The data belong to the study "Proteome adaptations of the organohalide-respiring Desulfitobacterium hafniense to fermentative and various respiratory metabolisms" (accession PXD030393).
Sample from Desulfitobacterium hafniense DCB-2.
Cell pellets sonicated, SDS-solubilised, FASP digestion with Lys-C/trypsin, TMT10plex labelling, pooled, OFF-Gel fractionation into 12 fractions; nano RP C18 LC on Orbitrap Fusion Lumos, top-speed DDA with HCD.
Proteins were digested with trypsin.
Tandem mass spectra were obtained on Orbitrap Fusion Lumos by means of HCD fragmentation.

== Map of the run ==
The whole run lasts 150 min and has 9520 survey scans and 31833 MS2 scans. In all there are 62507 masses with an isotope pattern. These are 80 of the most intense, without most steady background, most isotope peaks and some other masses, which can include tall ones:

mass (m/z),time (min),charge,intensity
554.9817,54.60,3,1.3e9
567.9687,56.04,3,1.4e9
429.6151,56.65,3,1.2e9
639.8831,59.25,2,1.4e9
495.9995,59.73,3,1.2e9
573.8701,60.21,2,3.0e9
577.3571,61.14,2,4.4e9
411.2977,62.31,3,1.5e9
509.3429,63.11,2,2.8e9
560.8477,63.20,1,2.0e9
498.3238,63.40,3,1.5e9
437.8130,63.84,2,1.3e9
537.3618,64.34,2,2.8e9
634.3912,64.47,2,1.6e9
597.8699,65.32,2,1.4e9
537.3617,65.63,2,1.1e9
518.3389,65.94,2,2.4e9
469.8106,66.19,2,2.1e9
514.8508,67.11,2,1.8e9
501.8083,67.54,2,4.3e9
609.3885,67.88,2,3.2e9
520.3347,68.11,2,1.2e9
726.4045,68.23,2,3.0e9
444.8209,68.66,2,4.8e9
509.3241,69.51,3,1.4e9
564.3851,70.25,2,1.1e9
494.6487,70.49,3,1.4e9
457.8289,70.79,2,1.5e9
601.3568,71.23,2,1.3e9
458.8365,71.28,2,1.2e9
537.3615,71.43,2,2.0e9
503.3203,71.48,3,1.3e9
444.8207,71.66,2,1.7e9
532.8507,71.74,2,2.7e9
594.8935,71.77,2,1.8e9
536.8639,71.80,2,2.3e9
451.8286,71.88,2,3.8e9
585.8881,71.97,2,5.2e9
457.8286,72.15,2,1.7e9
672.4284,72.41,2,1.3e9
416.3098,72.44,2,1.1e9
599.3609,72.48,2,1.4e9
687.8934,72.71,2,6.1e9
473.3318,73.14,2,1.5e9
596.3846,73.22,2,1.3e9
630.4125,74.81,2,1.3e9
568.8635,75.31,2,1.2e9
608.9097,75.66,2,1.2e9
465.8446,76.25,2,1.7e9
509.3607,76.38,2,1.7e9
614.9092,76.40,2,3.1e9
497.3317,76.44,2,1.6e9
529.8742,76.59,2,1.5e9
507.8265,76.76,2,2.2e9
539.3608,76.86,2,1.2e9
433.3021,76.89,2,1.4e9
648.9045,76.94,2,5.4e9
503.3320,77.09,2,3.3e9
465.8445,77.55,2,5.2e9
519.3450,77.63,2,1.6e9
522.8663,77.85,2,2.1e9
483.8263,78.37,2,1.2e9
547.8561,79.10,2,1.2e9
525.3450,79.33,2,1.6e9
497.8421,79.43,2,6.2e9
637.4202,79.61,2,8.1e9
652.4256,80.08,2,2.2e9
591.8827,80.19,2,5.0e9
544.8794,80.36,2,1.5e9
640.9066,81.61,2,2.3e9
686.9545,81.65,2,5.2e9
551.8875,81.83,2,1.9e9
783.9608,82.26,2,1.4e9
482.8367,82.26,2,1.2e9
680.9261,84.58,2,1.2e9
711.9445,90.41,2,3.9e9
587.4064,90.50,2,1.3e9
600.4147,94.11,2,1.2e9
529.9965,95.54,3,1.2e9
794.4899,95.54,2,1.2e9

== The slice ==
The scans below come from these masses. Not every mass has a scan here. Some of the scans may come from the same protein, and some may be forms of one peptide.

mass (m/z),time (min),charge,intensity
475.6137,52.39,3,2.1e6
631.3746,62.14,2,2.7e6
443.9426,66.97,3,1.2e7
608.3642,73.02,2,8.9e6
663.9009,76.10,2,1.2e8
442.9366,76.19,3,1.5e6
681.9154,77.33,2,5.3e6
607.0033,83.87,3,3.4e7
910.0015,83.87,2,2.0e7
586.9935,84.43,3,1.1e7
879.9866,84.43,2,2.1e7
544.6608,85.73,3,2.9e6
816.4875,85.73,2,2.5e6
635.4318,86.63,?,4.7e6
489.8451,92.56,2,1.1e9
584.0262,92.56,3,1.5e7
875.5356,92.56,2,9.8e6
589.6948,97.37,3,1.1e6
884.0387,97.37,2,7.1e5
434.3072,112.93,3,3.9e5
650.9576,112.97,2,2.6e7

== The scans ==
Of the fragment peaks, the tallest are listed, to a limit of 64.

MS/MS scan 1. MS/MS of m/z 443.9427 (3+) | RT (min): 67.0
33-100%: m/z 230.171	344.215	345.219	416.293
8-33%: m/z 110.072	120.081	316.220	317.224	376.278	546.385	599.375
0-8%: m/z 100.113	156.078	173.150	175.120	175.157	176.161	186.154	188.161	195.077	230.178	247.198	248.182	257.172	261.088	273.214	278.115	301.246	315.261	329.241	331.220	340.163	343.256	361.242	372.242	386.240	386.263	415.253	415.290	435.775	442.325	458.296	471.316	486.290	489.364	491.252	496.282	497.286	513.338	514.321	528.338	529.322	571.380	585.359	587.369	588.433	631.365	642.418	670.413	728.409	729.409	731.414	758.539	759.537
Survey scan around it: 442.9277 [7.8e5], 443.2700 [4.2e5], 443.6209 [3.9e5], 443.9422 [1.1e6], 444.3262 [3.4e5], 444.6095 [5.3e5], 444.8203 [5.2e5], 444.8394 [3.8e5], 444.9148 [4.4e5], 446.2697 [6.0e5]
Proposed sequence: (tmt)-IQGAAFHK(tmt) - probable, 90%
Protein: Nitroreductase (Dhaf_0921, B8FY97)
Identified fragments: 110.072 is H immonium | 120.081 is F immonium | 230.171 is intact tag | 257.172 is y2++ | 315.261 is a1 | 343.256 is b1 | 376.278 is y1 | 471.316 is b2 | 513.338 is y2 | 528.338 is b3 | 571.380 is a4 | 599.375 is b4 | 642.418 is a5 | 670.413 is b5

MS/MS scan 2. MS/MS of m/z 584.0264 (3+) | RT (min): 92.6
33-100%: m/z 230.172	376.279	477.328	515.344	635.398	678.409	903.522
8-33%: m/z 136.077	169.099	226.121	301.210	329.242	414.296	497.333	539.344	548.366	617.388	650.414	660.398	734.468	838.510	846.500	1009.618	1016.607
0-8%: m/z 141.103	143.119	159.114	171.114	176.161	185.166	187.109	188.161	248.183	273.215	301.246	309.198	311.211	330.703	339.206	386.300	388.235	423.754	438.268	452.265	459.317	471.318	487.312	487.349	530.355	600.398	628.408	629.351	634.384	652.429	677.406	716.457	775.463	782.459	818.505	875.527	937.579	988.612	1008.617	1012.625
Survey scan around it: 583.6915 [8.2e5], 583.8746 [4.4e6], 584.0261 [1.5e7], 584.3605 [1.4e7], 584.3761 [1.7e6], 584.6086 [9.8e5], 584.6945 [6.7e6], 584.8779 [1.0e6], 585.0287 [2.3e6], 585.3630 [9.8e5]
Proposed sequence: (tmt)-AITYPAGIVSATK(tmt) - confident, 99%
Protein: Molybdenum ABC transporter, periplasmic molybdate-binding protein (Dhaf_4560, B8FWR3)
Identified fragments: 136.077 is Y immonium | 141.103 is PA-CO internal | 143.119 is GI-CO internal | 159.114 is VS-CO internal | 169.099 is PA internal | 171.114 is GI internal | 187.109 is VS internal | 226.121 is PAG internal | 230.172 is intact tag | 273.215 is a1 | 301.210 is b1 | 309.198 is y4-H2O++ | 339.206 is PAGI internal | 376.279 is y1 | 386.300 is a2 | 414.296 is b2 | 459.317 is y2-H2O | 477.328 is y2 | 487.349 is a3 | 497.333 is b3-H2O | 515.344 is b3 | 530.355 is y3-H2O | 548.366 is y3 | 617.388 is y4-H2O | 635.398 is y4 | 650.414 is a4 | 660.398 is b4-H2O | 678.409 is b4 | 716.457 is y5-H2O | 734.468 is y5 | 775.463 is b5 | 818.505 is a6 | 846.500 is b6 | 875.527 is a7 | 903.522 is b7 | 988.612 is a8 | 1016.607 is b8

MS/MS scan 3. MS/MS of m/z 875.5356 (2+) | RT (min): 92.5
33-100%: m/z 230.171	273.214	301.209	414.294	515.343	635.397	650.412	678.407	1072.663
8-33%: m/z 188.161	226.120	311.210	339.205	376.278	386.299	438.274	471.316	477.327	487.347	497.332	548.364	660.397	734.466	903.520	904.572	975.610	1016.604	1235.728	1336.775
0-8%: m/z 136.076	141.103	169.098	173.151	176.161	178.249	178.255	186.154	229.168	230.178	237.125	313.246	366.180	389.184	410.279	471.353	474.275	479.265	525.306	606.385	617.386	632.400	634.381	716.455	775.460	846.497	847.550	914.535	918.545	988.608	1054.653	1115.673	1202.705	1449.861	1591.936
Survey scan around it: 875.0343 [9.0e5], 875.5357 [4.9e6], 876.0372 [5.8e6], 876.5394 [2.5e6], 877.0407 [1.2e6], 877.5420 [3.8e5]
Same neutral mass as scan 2, in a different charge state and at about the same time. Recurring here: that scan's b6, b7, b8, y1, y2, y3, y4 and y5.
Proposed sequence: (tmt)-AITYPAGIVSATK(tmt) - confident, 99%
Protein: Molybdenum ABC transporter, periplasmic molybdate-binding protein (Dhaf_4560, B8FWR3)
Identified fragments: 136.076 is Y immonium | 141.103 is PA-CO internal | 169.098 is PA internal | 226.120 is PAG internal | 230.171 is intact tag | 273.214 is a1 | 301.209 is b1 | 339.205 is PAGI internal | 376.278 is y1 | 386.299 is a2 | 389.184 is YPAG internal | 414.294 is b2 | 438.274 is PAGIV internal | 477.327 is y2 | 487.347 is a3 | 497.332 is b3-H2O | 515.343 is b3 | 525.306 is PAGIVS internal | 548.364 is y3 | 617.386 is y4-H2O | 635.397 is y4 | 650.412 is a4 | 660.397 is b4-H2O | 678.407 is b4 | 716.455 is y5-H2O | 734.466 is y5 | 775.460 is b5 | 846.497 is b6 | 847.550 is y6 | 903.520 is b7 | 904.572 is y7 | 975.610 is y8 | 988.608 is a8 | 1016.604 is b8 | 1054.653 is y9-H2O | 1072.663 is y9 | 1115.673 is b9 | 1202.705 is b10 | 1235.728 is y10 | 1336.775 is y11 | 1449.861 is y12

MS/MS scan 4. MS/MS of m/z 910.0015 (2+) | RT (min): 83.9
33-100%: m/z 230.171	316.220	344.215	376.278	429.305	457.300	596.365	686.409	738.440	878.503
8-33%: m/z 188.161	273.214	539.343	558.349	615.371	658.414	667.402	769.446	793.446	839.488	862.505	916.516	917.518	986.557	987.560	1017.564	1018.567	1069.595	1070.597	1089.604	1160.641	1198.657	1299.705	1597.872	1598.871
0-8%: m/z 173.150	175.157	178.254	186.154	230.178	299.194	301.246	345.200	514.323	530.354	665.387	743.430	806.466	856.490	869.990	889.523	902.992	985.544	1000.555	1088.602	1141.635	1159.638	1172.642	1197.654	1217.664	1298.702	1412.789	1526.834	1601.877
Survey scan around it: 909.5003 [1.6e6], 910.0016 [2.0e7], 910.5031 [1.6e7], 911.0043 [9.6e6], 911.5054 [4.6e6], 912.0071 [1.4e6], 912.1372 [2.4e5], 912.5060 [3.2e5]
Proposed sequence: (tmt)-NITGAM(ox)FTAAGYK(tmt) - confident, 99%
Protein: Corrinoid protein DSY3155 (DSY3155, Q24SP8)
Identified fragments: 230.171 is intact tag | 316.220 is a1 | 344.215 is b1 | 376.278 is y1 | 429.305 is a2 | 457.300 is b2 | 530.354 is a3 | 539.343 is y2 | 558.349 is b3 | 596.365 is y3 | 615.371 is b4 | 658.414 is a5 | 667.402 is y4 | 686.409 is b5 | 738.440 is y5 | 769.446 is b6-CH4SO | 839.488 is y6 | 916.516 is b7-CH4SO | 917.518 is b7-CH4SO M+1 | 986.557 is y7 | 1017.564 is b8-CH4SO | 1018.567 is b8-CH4SO M+1 | 1069.595 is y8-CH4SO | 1088.602 is b9-CH4SO | 1159.638 is b10-CH4SO | 1197.654 is y10-CH4SO | 1298.702 is y11-CH4SO

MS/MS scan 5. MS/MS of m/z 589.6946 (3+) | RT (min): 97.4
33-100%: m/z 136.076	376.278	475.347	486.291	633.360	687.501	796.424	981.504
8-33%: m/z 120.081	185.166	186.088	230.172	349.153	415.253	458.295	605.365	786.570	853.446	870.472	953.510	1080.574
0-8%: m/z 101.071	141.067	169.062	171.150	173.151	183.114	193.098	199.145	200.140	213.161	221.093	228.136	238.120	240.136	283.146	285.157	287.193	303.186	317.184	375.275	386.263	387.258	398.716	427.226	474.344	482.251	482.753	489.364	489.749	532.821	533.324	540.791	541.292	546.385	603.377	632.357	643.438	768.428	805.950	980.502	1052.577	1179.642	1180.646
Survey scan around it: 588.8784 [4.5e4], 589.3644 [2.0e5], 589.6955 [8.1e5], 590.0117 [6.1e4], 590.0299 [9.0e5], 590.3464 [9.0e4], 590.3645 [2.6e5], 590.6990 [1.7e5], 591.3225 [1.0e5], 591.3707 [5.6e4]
Proposed sequence: (tmt)-GQAFYGQVVLVK(tmt) - confident, 99%
Protein: PhoH family protein (Dhaf_3602, B8FQT2)
Identified fragments: 101.071 is Q immonium | 120.081 is F immonium | 136.076 is Y immonium | 171.150 is VV-CO internal | 185.166 is VL-CO internal | 186.088 is GQ internal | 193.098 is YG-CO internal | 199.145 is VV internal | 200.140 is QV-CO internal | 213.161 is VL internal | 221.093 is YG internal | 228.136 is QV internal | 230.172 is intact tag | 285.157 is GQV internal | 287.193 is b1 | 349.153 is YGQ internal | 376.278 is y1 | 387.258 is a2 | 415.253 is b2 | 458.295 is a3 | 475.347 is y2 | 486.291 is b3 | 605.365 is a4 | 633.360 is b4 | 687.501 is y4 | 768.428 is a5 | 786.570 is y5 | 796.424 is b5 | 853.446 is b6 | 953.510 is a7 | 981.504 is b7 | 1052.577 is a8 | 1080.574 is b8 | 1179.642 is b9 | 1180.646 is b9 M+1

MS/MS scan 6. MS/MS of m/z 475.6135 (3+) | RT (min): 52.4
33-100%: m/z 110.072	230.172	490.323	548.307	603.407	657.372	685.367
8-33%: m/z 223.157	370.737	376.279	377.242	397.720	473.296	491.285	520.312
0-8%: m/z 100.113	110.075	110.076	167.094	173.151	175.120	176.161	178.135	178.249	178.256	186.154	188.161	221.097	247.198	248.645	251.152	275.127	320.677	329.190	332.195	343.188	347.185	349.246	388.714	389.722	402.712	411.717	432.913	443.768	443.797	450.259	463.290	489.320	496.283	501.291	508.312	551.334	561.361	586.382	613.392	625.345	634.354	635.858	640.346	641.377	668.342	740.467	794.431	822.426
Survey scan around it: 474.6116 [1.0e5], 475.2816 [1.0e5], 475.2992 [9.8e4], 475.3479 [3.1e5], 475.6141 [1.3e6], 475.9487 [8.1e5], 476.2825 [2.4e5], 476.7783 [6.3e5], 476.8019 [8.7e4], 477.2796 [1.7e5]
Proposed sequence: (tmt)-FNGHHINK(tmt) - confident, 99%
Protein: Oligopeptide/dipeptide ABC transporter, ATPase subunit (Dhaf_3018, B8FZY0)
Identified fragments: 110.072 is H immonium | 223.157 is HI-CO internal | 230.172 is intact tag | 251.152 is HI internal | 275.127 is HH internal | 343.188 is b4++ | 349.246 is a1 | 370.737 is y4++ | 376.279 is y1 | 377.242 is b1 | 402.712 is b5-H2O++ | 411.717 is b5++ | 463.290 is a2 | 473.296 is y2-NH3 | 490.323 is y2 | 491.285 is b2 | 520.312 is a3 | 548.307 is b3 | 586.382 is y3-NH3 | 603.407 is y3 | 657.372 is a4 | 668.342 is b4-NH3 | 685.367 is b4 | 740.467 is y4 | 794.431 is a5 | 822.426 is b5

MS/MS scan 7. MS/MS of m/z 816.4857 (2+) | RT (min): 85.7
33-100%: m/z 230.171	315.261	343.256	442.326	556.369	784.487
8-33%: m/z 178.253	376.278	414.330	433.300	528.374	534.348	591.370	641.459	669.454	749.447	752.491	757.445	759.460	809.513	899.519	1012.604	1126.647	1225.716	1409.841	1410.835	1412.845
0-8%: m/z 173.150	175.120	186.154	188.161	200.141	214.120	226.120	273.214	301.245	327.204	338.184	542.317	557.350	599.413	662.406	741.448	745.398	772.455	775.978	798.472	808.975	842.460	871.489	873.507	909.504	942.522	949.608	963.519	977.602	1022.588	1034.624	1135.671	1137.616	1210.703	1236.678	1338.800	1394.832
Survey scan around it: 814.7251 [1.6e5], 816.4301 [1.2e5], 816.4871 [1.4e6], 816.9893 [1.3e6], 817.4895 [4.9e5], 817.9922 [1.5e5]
Proposed sequence: (tmt)-LVNLM(ox)GPAGTGK(tmt) - confident, 99%
Protein: PhoH family protein (Dhaf_3602, B8FQT2)
Identified fragments: 214.120 is VN internal | 226.120 is GPA internal | 230.171 is intact tag | 315.261 is a1 | 327.204 is VNL internal | 343.256 is b1 | 376.278 is y1 | 414.330 is a2 | 433.300 is y2 | 442.326 is b2 | 528.374 is a3 | 534.348 is y3 | 556.369 is b3 | 591.370 is y4 | 641.459 is a4 | 662.406 is y5 | 669.454 is b4 | 741.448 is y6-H2O | 752.491 is b5-CH4SO | 759.460 is y6 | 784.487 is prec-CH4SO++ | 798.472 is b5-H2O | 809.513 is b6-CH4SO | 873.507 is b6 | 899.519 is y8-CH4SO | 963.519 is y8 | 977.602 is b8-CH4SO | 1012.604 is y9-CH4SO | 1034.624 is b9-CH4SO | 1126.647 is y10-CH4SO | 1135.671 is b10-CH4SO | 1225.716 is y11-CH4SO

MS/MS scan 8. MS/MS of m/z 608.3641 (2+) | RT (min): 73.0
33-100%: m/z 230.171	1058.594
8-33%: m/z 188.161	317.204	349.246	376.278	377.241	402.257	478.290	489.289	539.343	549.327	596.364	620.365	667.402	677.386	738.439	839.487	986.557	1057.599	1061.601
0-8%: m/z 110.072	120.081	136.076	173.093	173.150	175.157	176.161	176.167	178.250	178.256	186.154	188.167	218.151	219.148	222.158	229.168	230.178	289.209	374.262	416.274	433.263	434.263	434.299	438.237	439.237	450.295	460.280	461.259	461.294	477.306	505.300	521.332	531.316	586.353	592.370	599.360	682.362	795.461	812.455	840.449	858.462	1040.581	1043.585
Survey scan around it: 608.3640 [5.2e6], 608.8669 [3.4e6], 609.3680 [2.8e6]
Relative to scan 4, this peptide measures about 603.27 Da lighter. The peaks in common include scan 4's y1, y2, y3, y4, y5 and y6.
Proposed sequence: (tmt)-FTAAGYK(tmt) - confident, 99%
Protein: Corrinoid protein DSY3155 (DSY3155, Q24SP8)
Identified fragments: 120.081 is F immonium | 136.076 is Y immonium | 173.093 is TA internal | 230.171 is intact tag | 349.246 is a1 | 376.278 is y1 | 377.241 is b1 | 450.295 is a2 | 460.280 is b2-H2O | 478.290 is b2 | 521.332 is a3 | 531.316 is b3-H2O | 539.343 is y2 | 549.327 is b3 | 592.370 is a4 | 596.364 is y3 | 599.360 is prec-H2O++ | 620.365 is b4 | 667.402 is y4 | 677.386 is b5 | 738.439 is y5 | 812.455 is a6 | 839.487 is y6 | 840.449 is b6

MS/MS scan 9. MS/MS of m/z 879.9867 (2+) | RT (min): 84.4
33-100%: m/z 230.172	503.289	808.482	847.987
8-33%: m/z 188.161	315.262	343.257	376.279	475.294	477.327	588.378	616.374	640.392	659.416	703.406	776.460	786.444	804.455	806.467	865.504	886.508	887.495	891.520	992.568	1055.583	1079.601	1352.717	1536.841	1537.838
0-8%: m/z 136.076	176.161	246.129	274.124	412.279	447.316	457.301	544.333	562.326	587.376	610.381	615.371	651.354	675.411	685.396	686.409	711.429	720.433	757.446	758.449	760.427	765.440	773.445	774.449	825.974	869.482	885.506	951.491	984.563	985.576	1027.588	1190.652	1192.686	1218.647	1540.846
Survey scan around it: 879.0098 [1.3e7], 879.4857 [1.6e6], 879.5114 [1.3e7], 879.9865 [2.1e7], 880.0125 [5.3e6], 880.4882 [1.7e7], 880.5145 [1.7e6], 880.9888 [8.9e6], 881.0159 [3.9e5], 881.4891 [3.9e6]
Proposed sequence: (tmt)-IC(cam)LSTM(ox)PAYTK(tmt) - confident, 99%
Protein: Oligopeptide/dipeptide ABC transporter, ATPase subunit (Dhaf_3018, B8FZY0)
Identified fragments: 136.076 is Y immonium | 230.172 is intact tag | 246.129 is C(cam)L-CO internal | 274.124 is C(cam)L internal | 315.262 is a1 | 343.257 is b1 | 376.279 is y1 | 475.294 is a2 | 477.327 is y2 | 503.289 is b2 | 588.378 is a3 | 616.374 is b3 | 640.392 is y3 | 675.411 is a4 | 685.396 is b4-H2O | 703.406 is b4 | 711.429 is y4 | 776.460 is a5 | 786.444 is b5-H2O | 804.455 is b5 | 808.482 is y5 | 847.987 is prec-CH4SO++ | 887.495 is b6-CH4SO | 891.520 is y6-CH4SO | 951.491 is b6 | 992.568 is y7-CH4SO | 1055.583 is b8-CH4SO | 1079.601 is y8-CH4SO | 1192.686 is y9-CH4SO | 1218.647 is b9-CH4SO | 1352.717 is y10-CH4SO
Probably mixed in: (tmt)-LNSAAAQVYYAK(tmt), charge 2, m/z 879.01; its peaks: 447.316 is y2 | 457.301 is b2 | 544.333 is b3 | 610.381 is y3 | 615.371 is b4 | 686.409 is b5 | 757.446 is b6 | 773.445 is y4 | 885.506 is b7

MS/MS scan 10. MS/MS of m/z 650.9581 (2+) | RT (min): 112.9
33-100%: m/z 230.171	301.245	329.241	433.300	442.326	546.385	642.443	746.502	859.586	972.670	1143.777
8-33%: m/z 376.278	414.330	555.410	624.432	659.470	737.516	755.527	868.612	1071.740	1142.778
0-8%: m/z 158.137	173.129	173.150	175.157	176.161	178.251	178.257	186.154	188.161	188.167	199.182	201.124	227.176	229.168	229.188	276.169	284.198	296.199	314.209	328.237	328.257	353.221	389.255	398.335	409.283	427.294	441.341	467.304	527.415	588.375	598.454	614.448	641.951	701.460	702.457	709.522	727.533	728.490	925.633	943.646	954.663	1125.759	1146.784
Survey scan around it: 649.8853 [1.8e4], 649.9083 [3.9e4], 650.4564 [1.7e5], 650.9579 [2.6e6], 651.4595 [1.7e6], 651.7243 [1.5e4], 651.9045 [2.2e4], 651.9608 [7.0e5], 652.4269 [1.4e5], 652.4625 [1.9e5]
Proposed sequence: (tmt)-VIISILGK(tmt) - confident, 99%
Protein: UPF0237 protein Dhaf_1126 (Dhaf_1126, B8FZW2)
Identified fragments: 173.129 is IS-CO internal | 199.182 is II-CO internal | 201.124 is IS internal | 227.176 is II internal | 230.171 is intact tag | 284.198 is ILG internal | 296.199 is IIS-H2O internal | 301.245 is a1 | 314.209 is IIS internal | 329.241 is b1 | 376.278 is y1 | 414.330 is a2 | 427.294 is IISI internal | 433.300 is y2 | 442.326 is b2 | 527.415 is a3 | 546.385 is y3 | 555.410 is b3 | 614.448 is a4 | 624.432 is b4-H2O | 641.951 is prec-H2O++ | 642.443 is b4 | 659.470 is y4 | 727.533 is a5 | 728.490 is y5-H2O | 737.516 is b5-H2O | 746.502 is y5 | 755.527 is b5 | 859.586 is y6 | 868.612 is b6 | 925.633 is b7 | 954.663 is y7-H2O | 972.670 is y7

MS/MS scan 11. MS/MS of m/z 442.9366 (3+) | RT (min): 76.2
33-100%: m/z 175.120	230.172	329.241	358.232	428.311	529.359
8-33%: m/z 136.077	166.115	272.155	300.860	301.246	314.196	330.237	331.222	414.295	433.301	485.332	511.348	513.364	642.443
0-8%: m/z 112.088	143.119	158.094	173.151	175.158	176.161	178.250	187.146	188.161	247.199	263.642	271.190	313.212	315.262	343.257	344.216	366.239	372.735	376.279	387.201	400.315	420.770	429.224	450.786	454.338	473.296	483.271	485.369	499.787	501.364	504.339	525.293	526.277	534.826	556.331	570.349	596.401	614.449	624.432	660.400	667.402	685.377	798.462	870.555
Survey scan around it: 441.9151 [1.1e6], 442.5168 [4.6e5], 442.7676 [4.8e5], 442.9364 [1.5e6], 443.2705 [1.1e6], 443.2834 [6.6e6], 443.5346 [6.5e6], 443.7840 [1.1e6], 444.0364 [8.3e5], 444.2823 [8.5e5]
Proposed sequence: (tmt)-IAVM(ox)YAGK(tmt) - confident, 99%
Protein: Oligopeptide/dipeptide ABC transporter, ATPase subunit (Dhaf_3018, B8FZY0)
Identified fragments: 136.077 is Y immonium | 230.172 is intact tag | 315.262 is a1 | 343.257 is b1 | 376.279 is y1 | 414.295 is b2 | 433.301 is y2 | 485.369 is a3 | 504.339 is y3 | 513.364 is b3 | 596.401 is b4-CH4SO | 660.400 is b4 | 667.402 is y4

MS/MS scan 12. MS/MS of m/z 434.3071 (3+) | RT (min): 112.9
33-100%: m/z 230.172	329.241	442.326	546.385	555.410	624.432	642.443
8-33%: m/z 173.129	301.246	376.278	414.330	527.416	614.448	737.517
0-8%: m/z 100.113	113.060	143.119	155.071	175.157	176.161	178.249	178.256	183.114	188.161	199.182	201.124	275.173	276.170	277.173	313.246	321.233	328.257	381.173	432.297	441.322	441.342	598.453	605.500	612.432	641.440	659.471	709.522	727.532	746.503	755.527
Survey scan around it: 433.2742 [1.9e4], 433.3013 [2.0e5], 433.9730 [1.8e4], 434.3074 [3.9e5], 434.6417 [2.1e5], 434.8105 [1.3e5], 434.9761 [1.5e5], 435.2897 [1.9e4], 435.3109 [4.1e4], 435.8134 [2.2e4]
The same neutral mass as scan 10, in a different charge state and at about the same time. Recurring here: that scan's b2, b3, b4, b5, y1, y3, y4 and y5.
Proposed sequence: (tmt)-VIISILGK(tmt) - confident, 99%
Protein: UPF0237 protein Dhaf_1126 (Dhaf_1126, B8FZW2)
Identified fragments: 173.129 is IS-CO internal | 183.114 is IS-H2O internal | 201.124 is IS internal | 230.172 is intact tag | 301.246 is a1 | 329.241 is b1 | 376.278 is y1 | 414.330 is a2 | 442.326 is b2 | 527.416 is a3 | 546.385 is y3 | 555.410 is b3 | 614.448 is a4 | 624.432 is b4-H2O | 642.443 is b4 | 659.471 is y4 | 727.532 is a5 | 737.517 is b5-H2O | 746.503 is y5 | 755.527 is b5

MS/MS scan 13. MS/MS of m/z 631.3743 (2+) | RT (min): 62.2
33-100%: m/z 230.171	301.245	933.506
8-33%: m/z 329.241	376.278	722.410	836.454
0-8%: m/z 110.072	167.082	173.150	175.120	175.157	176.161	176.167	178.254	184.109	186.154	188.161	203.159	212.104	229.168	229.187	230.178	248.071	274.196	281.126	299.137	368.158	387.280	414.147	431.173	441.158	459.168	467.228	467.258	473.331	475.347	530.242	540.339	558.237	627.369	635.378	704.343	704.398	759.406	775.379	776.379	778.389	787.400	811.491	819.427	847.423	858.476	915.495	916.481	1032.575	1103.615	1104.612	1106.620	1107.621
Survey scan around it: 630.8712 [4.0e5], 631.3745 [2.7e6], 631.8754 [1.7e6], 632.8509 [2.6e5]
Proposed sequence: (tmt)-VPNSC(cam)VK(tmt) - confident, 99%
Protein: PhoH family protein (Dhaf_3602, B8FQT2)
Identified fragments: 184.109 is PN-CO internal | 212.104 is PN internal | 230.171 is intact tag | 248.071 is SC(cam) internal | 281.126 is PNS-H2O internal | 299.137 is PNS internal | 301.245 is a1 | 329.241 is b1 | 376.278 is y1 | 459.168 is PNSC(cam) internal | 467.258 is y6++ | 475.347 is y2 | 540.339 is b3 | 558.237 is PNSC(cam)V internal | 627.369 is b4 | 635.378 is y3 | 704.398 is y4-H2O | 722.410 is y4 | 759.406 is a5 | 787.400 is b5 | 819.427 is y5-NH3 | 836.454 is y5 | 915.495 is y6-H2O | 916.481 is y6-NH3 | 933.506 is y6

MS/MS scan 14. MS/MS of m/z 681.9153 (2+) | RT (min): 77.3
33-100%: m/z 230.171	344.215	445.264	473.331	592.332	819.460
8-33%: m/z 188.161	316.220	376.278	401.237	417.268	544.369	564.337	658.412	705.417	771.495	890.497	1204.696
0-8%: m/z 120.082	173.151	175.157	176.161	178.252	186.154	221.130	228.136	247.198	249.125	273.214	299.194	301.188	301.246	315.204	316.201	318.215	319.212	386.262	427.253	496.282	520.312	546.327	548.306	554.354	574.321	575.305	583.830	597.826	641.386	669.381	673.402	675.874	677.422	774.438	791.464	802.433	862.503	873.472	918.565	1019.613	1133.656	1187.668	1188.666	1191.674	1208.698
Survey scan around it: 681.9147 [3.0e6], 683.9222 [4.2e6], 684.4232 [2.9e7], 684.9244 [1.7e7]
Proposed sequence: (tmt)-NTFLNAPK(tmt) - confident, 99%
Protein: Methylenetetrahydrofolate--tRNA-(uracil-5-)-methyltransferase TrmFO (trmFO, Q24UF0)
Identified fragments: 120.082 is F immonium | 221.130 is TF-CO internal | 228.136 is LN internal | 230.171 is intact tag | 249.125 is TF internal | 316.220 is a1 | 344.215 is b1 | 376.278 is y1 | 417.268 is a2 | 427.253 is b2-H2O | 445.264 is b2 | 473.331 is y2 | 544.369 is y3 | 564.337 is a3 | 574.321 is b3-H2O | 575.305 is b3-NH3 | 592.332 is b3 | 641.386 is y4-NH3 | 658.412 is y4 | 673.402 is prec-NH3++ | 677.422 is a4 | 705.417 is b4 | 771.495 is y5 | 791.464 is a5 | 802.433 is b5-NH3 | 819.460 is b5 | 862.503 is a6 | 873.472 is b6-NH3 | 890.497 is b6 | 918.565 is y6 | 1019.613 is y7

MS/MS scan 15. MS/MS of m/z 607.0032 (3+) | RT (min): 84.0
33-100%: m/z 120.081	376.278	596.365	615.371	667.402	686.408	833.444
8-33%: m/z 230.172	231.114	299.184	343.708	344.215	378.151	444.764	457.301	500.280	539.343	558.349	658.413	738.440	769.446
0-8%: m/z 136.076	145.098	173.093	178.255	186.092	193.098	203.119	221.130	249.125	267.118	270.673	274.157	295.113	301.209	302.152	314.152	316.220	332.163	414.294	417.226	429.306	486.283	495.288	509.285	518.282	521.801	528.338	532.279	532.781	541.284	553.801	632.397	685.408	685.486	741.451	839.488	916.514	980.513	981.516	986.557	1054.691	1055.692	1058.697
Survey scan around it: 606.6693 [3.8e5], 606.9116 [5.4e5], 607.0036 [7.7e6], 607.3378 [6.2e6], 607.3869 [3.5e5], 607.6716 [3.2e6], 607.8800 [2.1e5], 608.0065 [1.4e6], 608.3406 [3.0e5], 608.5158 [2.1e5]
Same neutral mass as scan 4, in a different charge state and at about the same time. Recurring here: that scan's b5, y1, y2, y3, y4, y5, y6 and y7.
Proposed sequence: (tmt)-NITGAM(ox)FTAAGYK(tmt) - confident, 99%
Protein: Corrinoid protein DSY3155 (DSY3155, Q24SP8)
Identified fragments: 120.081 is F immonium | 136.076 is Y immonium | 145.098 is TA-CO internal | 173.093 is TA internal | 221.130 is FT-CO internal | 230.172 is intact tag | 231.114 is FT-H2O internal | 249.125 is FT internal | 267.118 is M(ox)F-CO internal | 295.113 is M(ox)F internal | 316.220 is a1 | 344.215 is b1 | 376.278 is y1 | 429.306 is a2 | 457.301 is b2 | 539.343 is y2 | 558.349 is b3 | 596.365 is y3 | 615.371 is b4 | 658.413 is a5 | 667.402 is y4 | 686.408 is b5 | 738.440 is y5 | 769.446 is b6-CH4SO | 833.444 is b6 | 839.488 is y6 | 916.514 is b7-CH4SO | 980.513 is b7 | 981.516 is b7 M+1 | 986.557 is y7

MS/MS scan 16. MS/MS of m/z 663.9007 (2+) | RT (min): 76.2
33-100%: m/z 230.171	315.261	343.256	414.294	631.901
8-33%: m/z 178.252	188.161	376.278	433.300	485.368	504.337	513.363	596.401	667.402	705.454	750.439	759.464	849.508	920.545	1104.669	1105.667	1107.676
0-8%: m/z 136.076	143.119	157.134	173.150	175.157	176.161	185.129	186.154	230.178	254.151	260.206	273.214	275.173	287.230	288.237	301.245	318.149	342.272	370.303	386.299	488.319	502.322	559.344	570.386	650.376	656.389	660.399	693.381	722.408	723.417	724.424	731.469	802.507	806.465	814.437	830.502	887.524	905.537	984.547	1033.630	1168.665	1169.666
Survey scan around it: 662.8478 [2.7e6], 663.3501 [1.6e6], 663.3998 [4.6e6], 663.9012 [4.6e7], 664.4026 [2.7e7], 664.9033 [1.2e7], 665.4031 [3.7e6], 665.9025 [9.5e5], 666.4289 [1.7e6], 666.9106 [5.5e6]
Same neutral mass as scan 11, in a different charge state and at about the same time. Shared peaks include that scan's b1, b2, b3, b4, y1, y2, y3 and y4.
Proposed sequence: (tmt)-IAVM(ox)YAGK(tmt) - confident, 99%
Protein: Oligopeptide/dipeptide ABC transporter, ATPase subunit (Dhaf_3018, B8FZY0)
Identified fragments: 136.076 is Y immonium | 230.171 is intact tag | 315.261 is a1 | 318.149 is AVM(ox) internal | 343.256 is b1 | 376.278 is y1 | 386.299 is a2 | 414.294 is b2 | 433.300 is y2 | 485.368 is a3 | 504.337 is y3 | 513.363 is b3 | 596.401 is b4-CH4SO | 631.901 is prec-CH4SO++ | 650.376 is y4-NH3 | 660.399 is b4 | 667.402 is y4 | 750.439 is y5-CH4SO | 759.464 is b5-CH4SO | 814.437 is y5 | 830.502 is b6-CH4SO | 849.508 is y6-CH4SO | 887.524 is b7-CH4SO | 920.545 is y7-CH4SO | 984.547 is y7

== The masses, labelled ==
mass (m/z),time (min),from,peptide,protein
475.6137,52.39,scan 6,(tmt)-FNGHHINK(tmt),"Oligopeptide/dipeptide ABC transporter, ATPase subunit (B8FZY0)"
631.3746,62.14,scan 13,(tmt)-VPNSC(cam)VK(tmt),PhoH family protein (B8FQT2)
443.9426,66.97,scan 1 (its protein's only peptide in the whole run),(tmt)-IQGAAFHK(tmt),Nitroreductase (B8FY97) (rests on one peptide)
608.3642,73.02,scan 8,(tmt)-FTAAGYK(tmt),DSY3155
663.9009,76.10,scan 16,(tmt)-IAVM(ox)YAGK(tmt),"Oligopeptide/dipeptide ABC transporter, ATPase subunit (B8FZY0)"
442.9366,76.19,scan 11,(tmt)-IAVM(ox)YAGK(tmt),"Oligopeptide/dipeptide ABC transporter, ATPase subunit (B8FZY0)"
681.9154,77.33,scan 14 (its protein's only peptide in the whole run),(tmt)-NTFLNAPK(tmt),trmFO (rests on one peptide)
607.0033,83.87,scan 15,(tmt)-NITGAM(ox)FTAAGYK(tmt),DSY3155
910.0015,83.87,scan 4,(tmt)-NITGAM(ox)FTAAGYK(tmt),DSY3155
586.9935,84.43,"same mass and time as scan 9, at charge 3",(tmt)-IC(cam)LSTM(ox)PAYTK(tmt),"Oligopeptide/dipeptide ABC transporter, ATPase subunit (B8FZY0)"
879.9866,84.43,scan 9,(tmt)-IC(cam)LSTM(ox)PAYTK(tmt),"Oligopeptide/dipeptide ABC transporter, ATPase subunit (B8FZY0)"
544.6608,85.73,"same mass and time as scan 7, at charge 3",(tmt)-LVNLM(ox)GPAGTGK(tmt),PhoH family protein (B8FQT2)
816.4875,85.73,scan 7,(tmt)-LVNLM(ox)GPAGTGK(tmt),PhoH family protein (B8FQT2)
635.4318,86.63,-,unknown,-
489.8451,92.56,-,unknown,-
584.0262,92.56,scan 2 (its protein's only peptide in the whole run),(tmt)-AITYPAGIVSATK(tmt),"Molybdenum ABC transporter, periplasmic molybdate-binding protein (B8FWR3) (rests on one peptide)"
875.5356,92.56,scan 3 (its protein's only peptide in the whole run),(tmt)-AITYPAGIVSATK(tmt),"Molybdenum ABC transporter, periplasmic molybdate-binding protein (B8FWR3) (rests on one peptide)"
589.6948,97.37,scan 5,(tmt)-GQAFYGQVVLVK(tmt),PhoH family protein (B8FQT2)
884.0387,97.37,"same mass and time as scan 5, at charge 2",(tmt)-GQAFYGQVVLVK(tmt),PhoH family protein (B8FQT2)
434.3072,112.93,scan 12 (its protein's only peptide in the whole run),(tmt)-VIISILGK(tmt),UPF0237 protein Dhaf_1126 (B8FZW2) (rests on one peptide)
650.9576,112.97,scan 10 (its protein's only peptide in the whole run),(tmt)-VIISILGK(tmt),UPF0237 protein Dhaf_1126 (B8FZW2) (rests on one peptide)

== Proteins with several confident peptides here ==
- Scans 4, 8 and 15: 2 peptides of Corrinoid protein DSY3155 (DSY3155, Q24SP8). These scans cover residues 111-123 of its 216 residues.
- Scans 5, 7 and 13: 3 peptides of PhoH family protein (Dhaf_3602, B8FQT2). These scans cover residues 182-188, 242-253 and 416-427 of its 441 residues.
- Scans 6, 9, 11 and 16: 3 peptides of Oligopeptide/dipeptide ABC transporter, ATPase subunit (Dhaf_3018, B8FZY0). These scans cover residues 72-79, 226-233 and 299-309 of its 335 residues.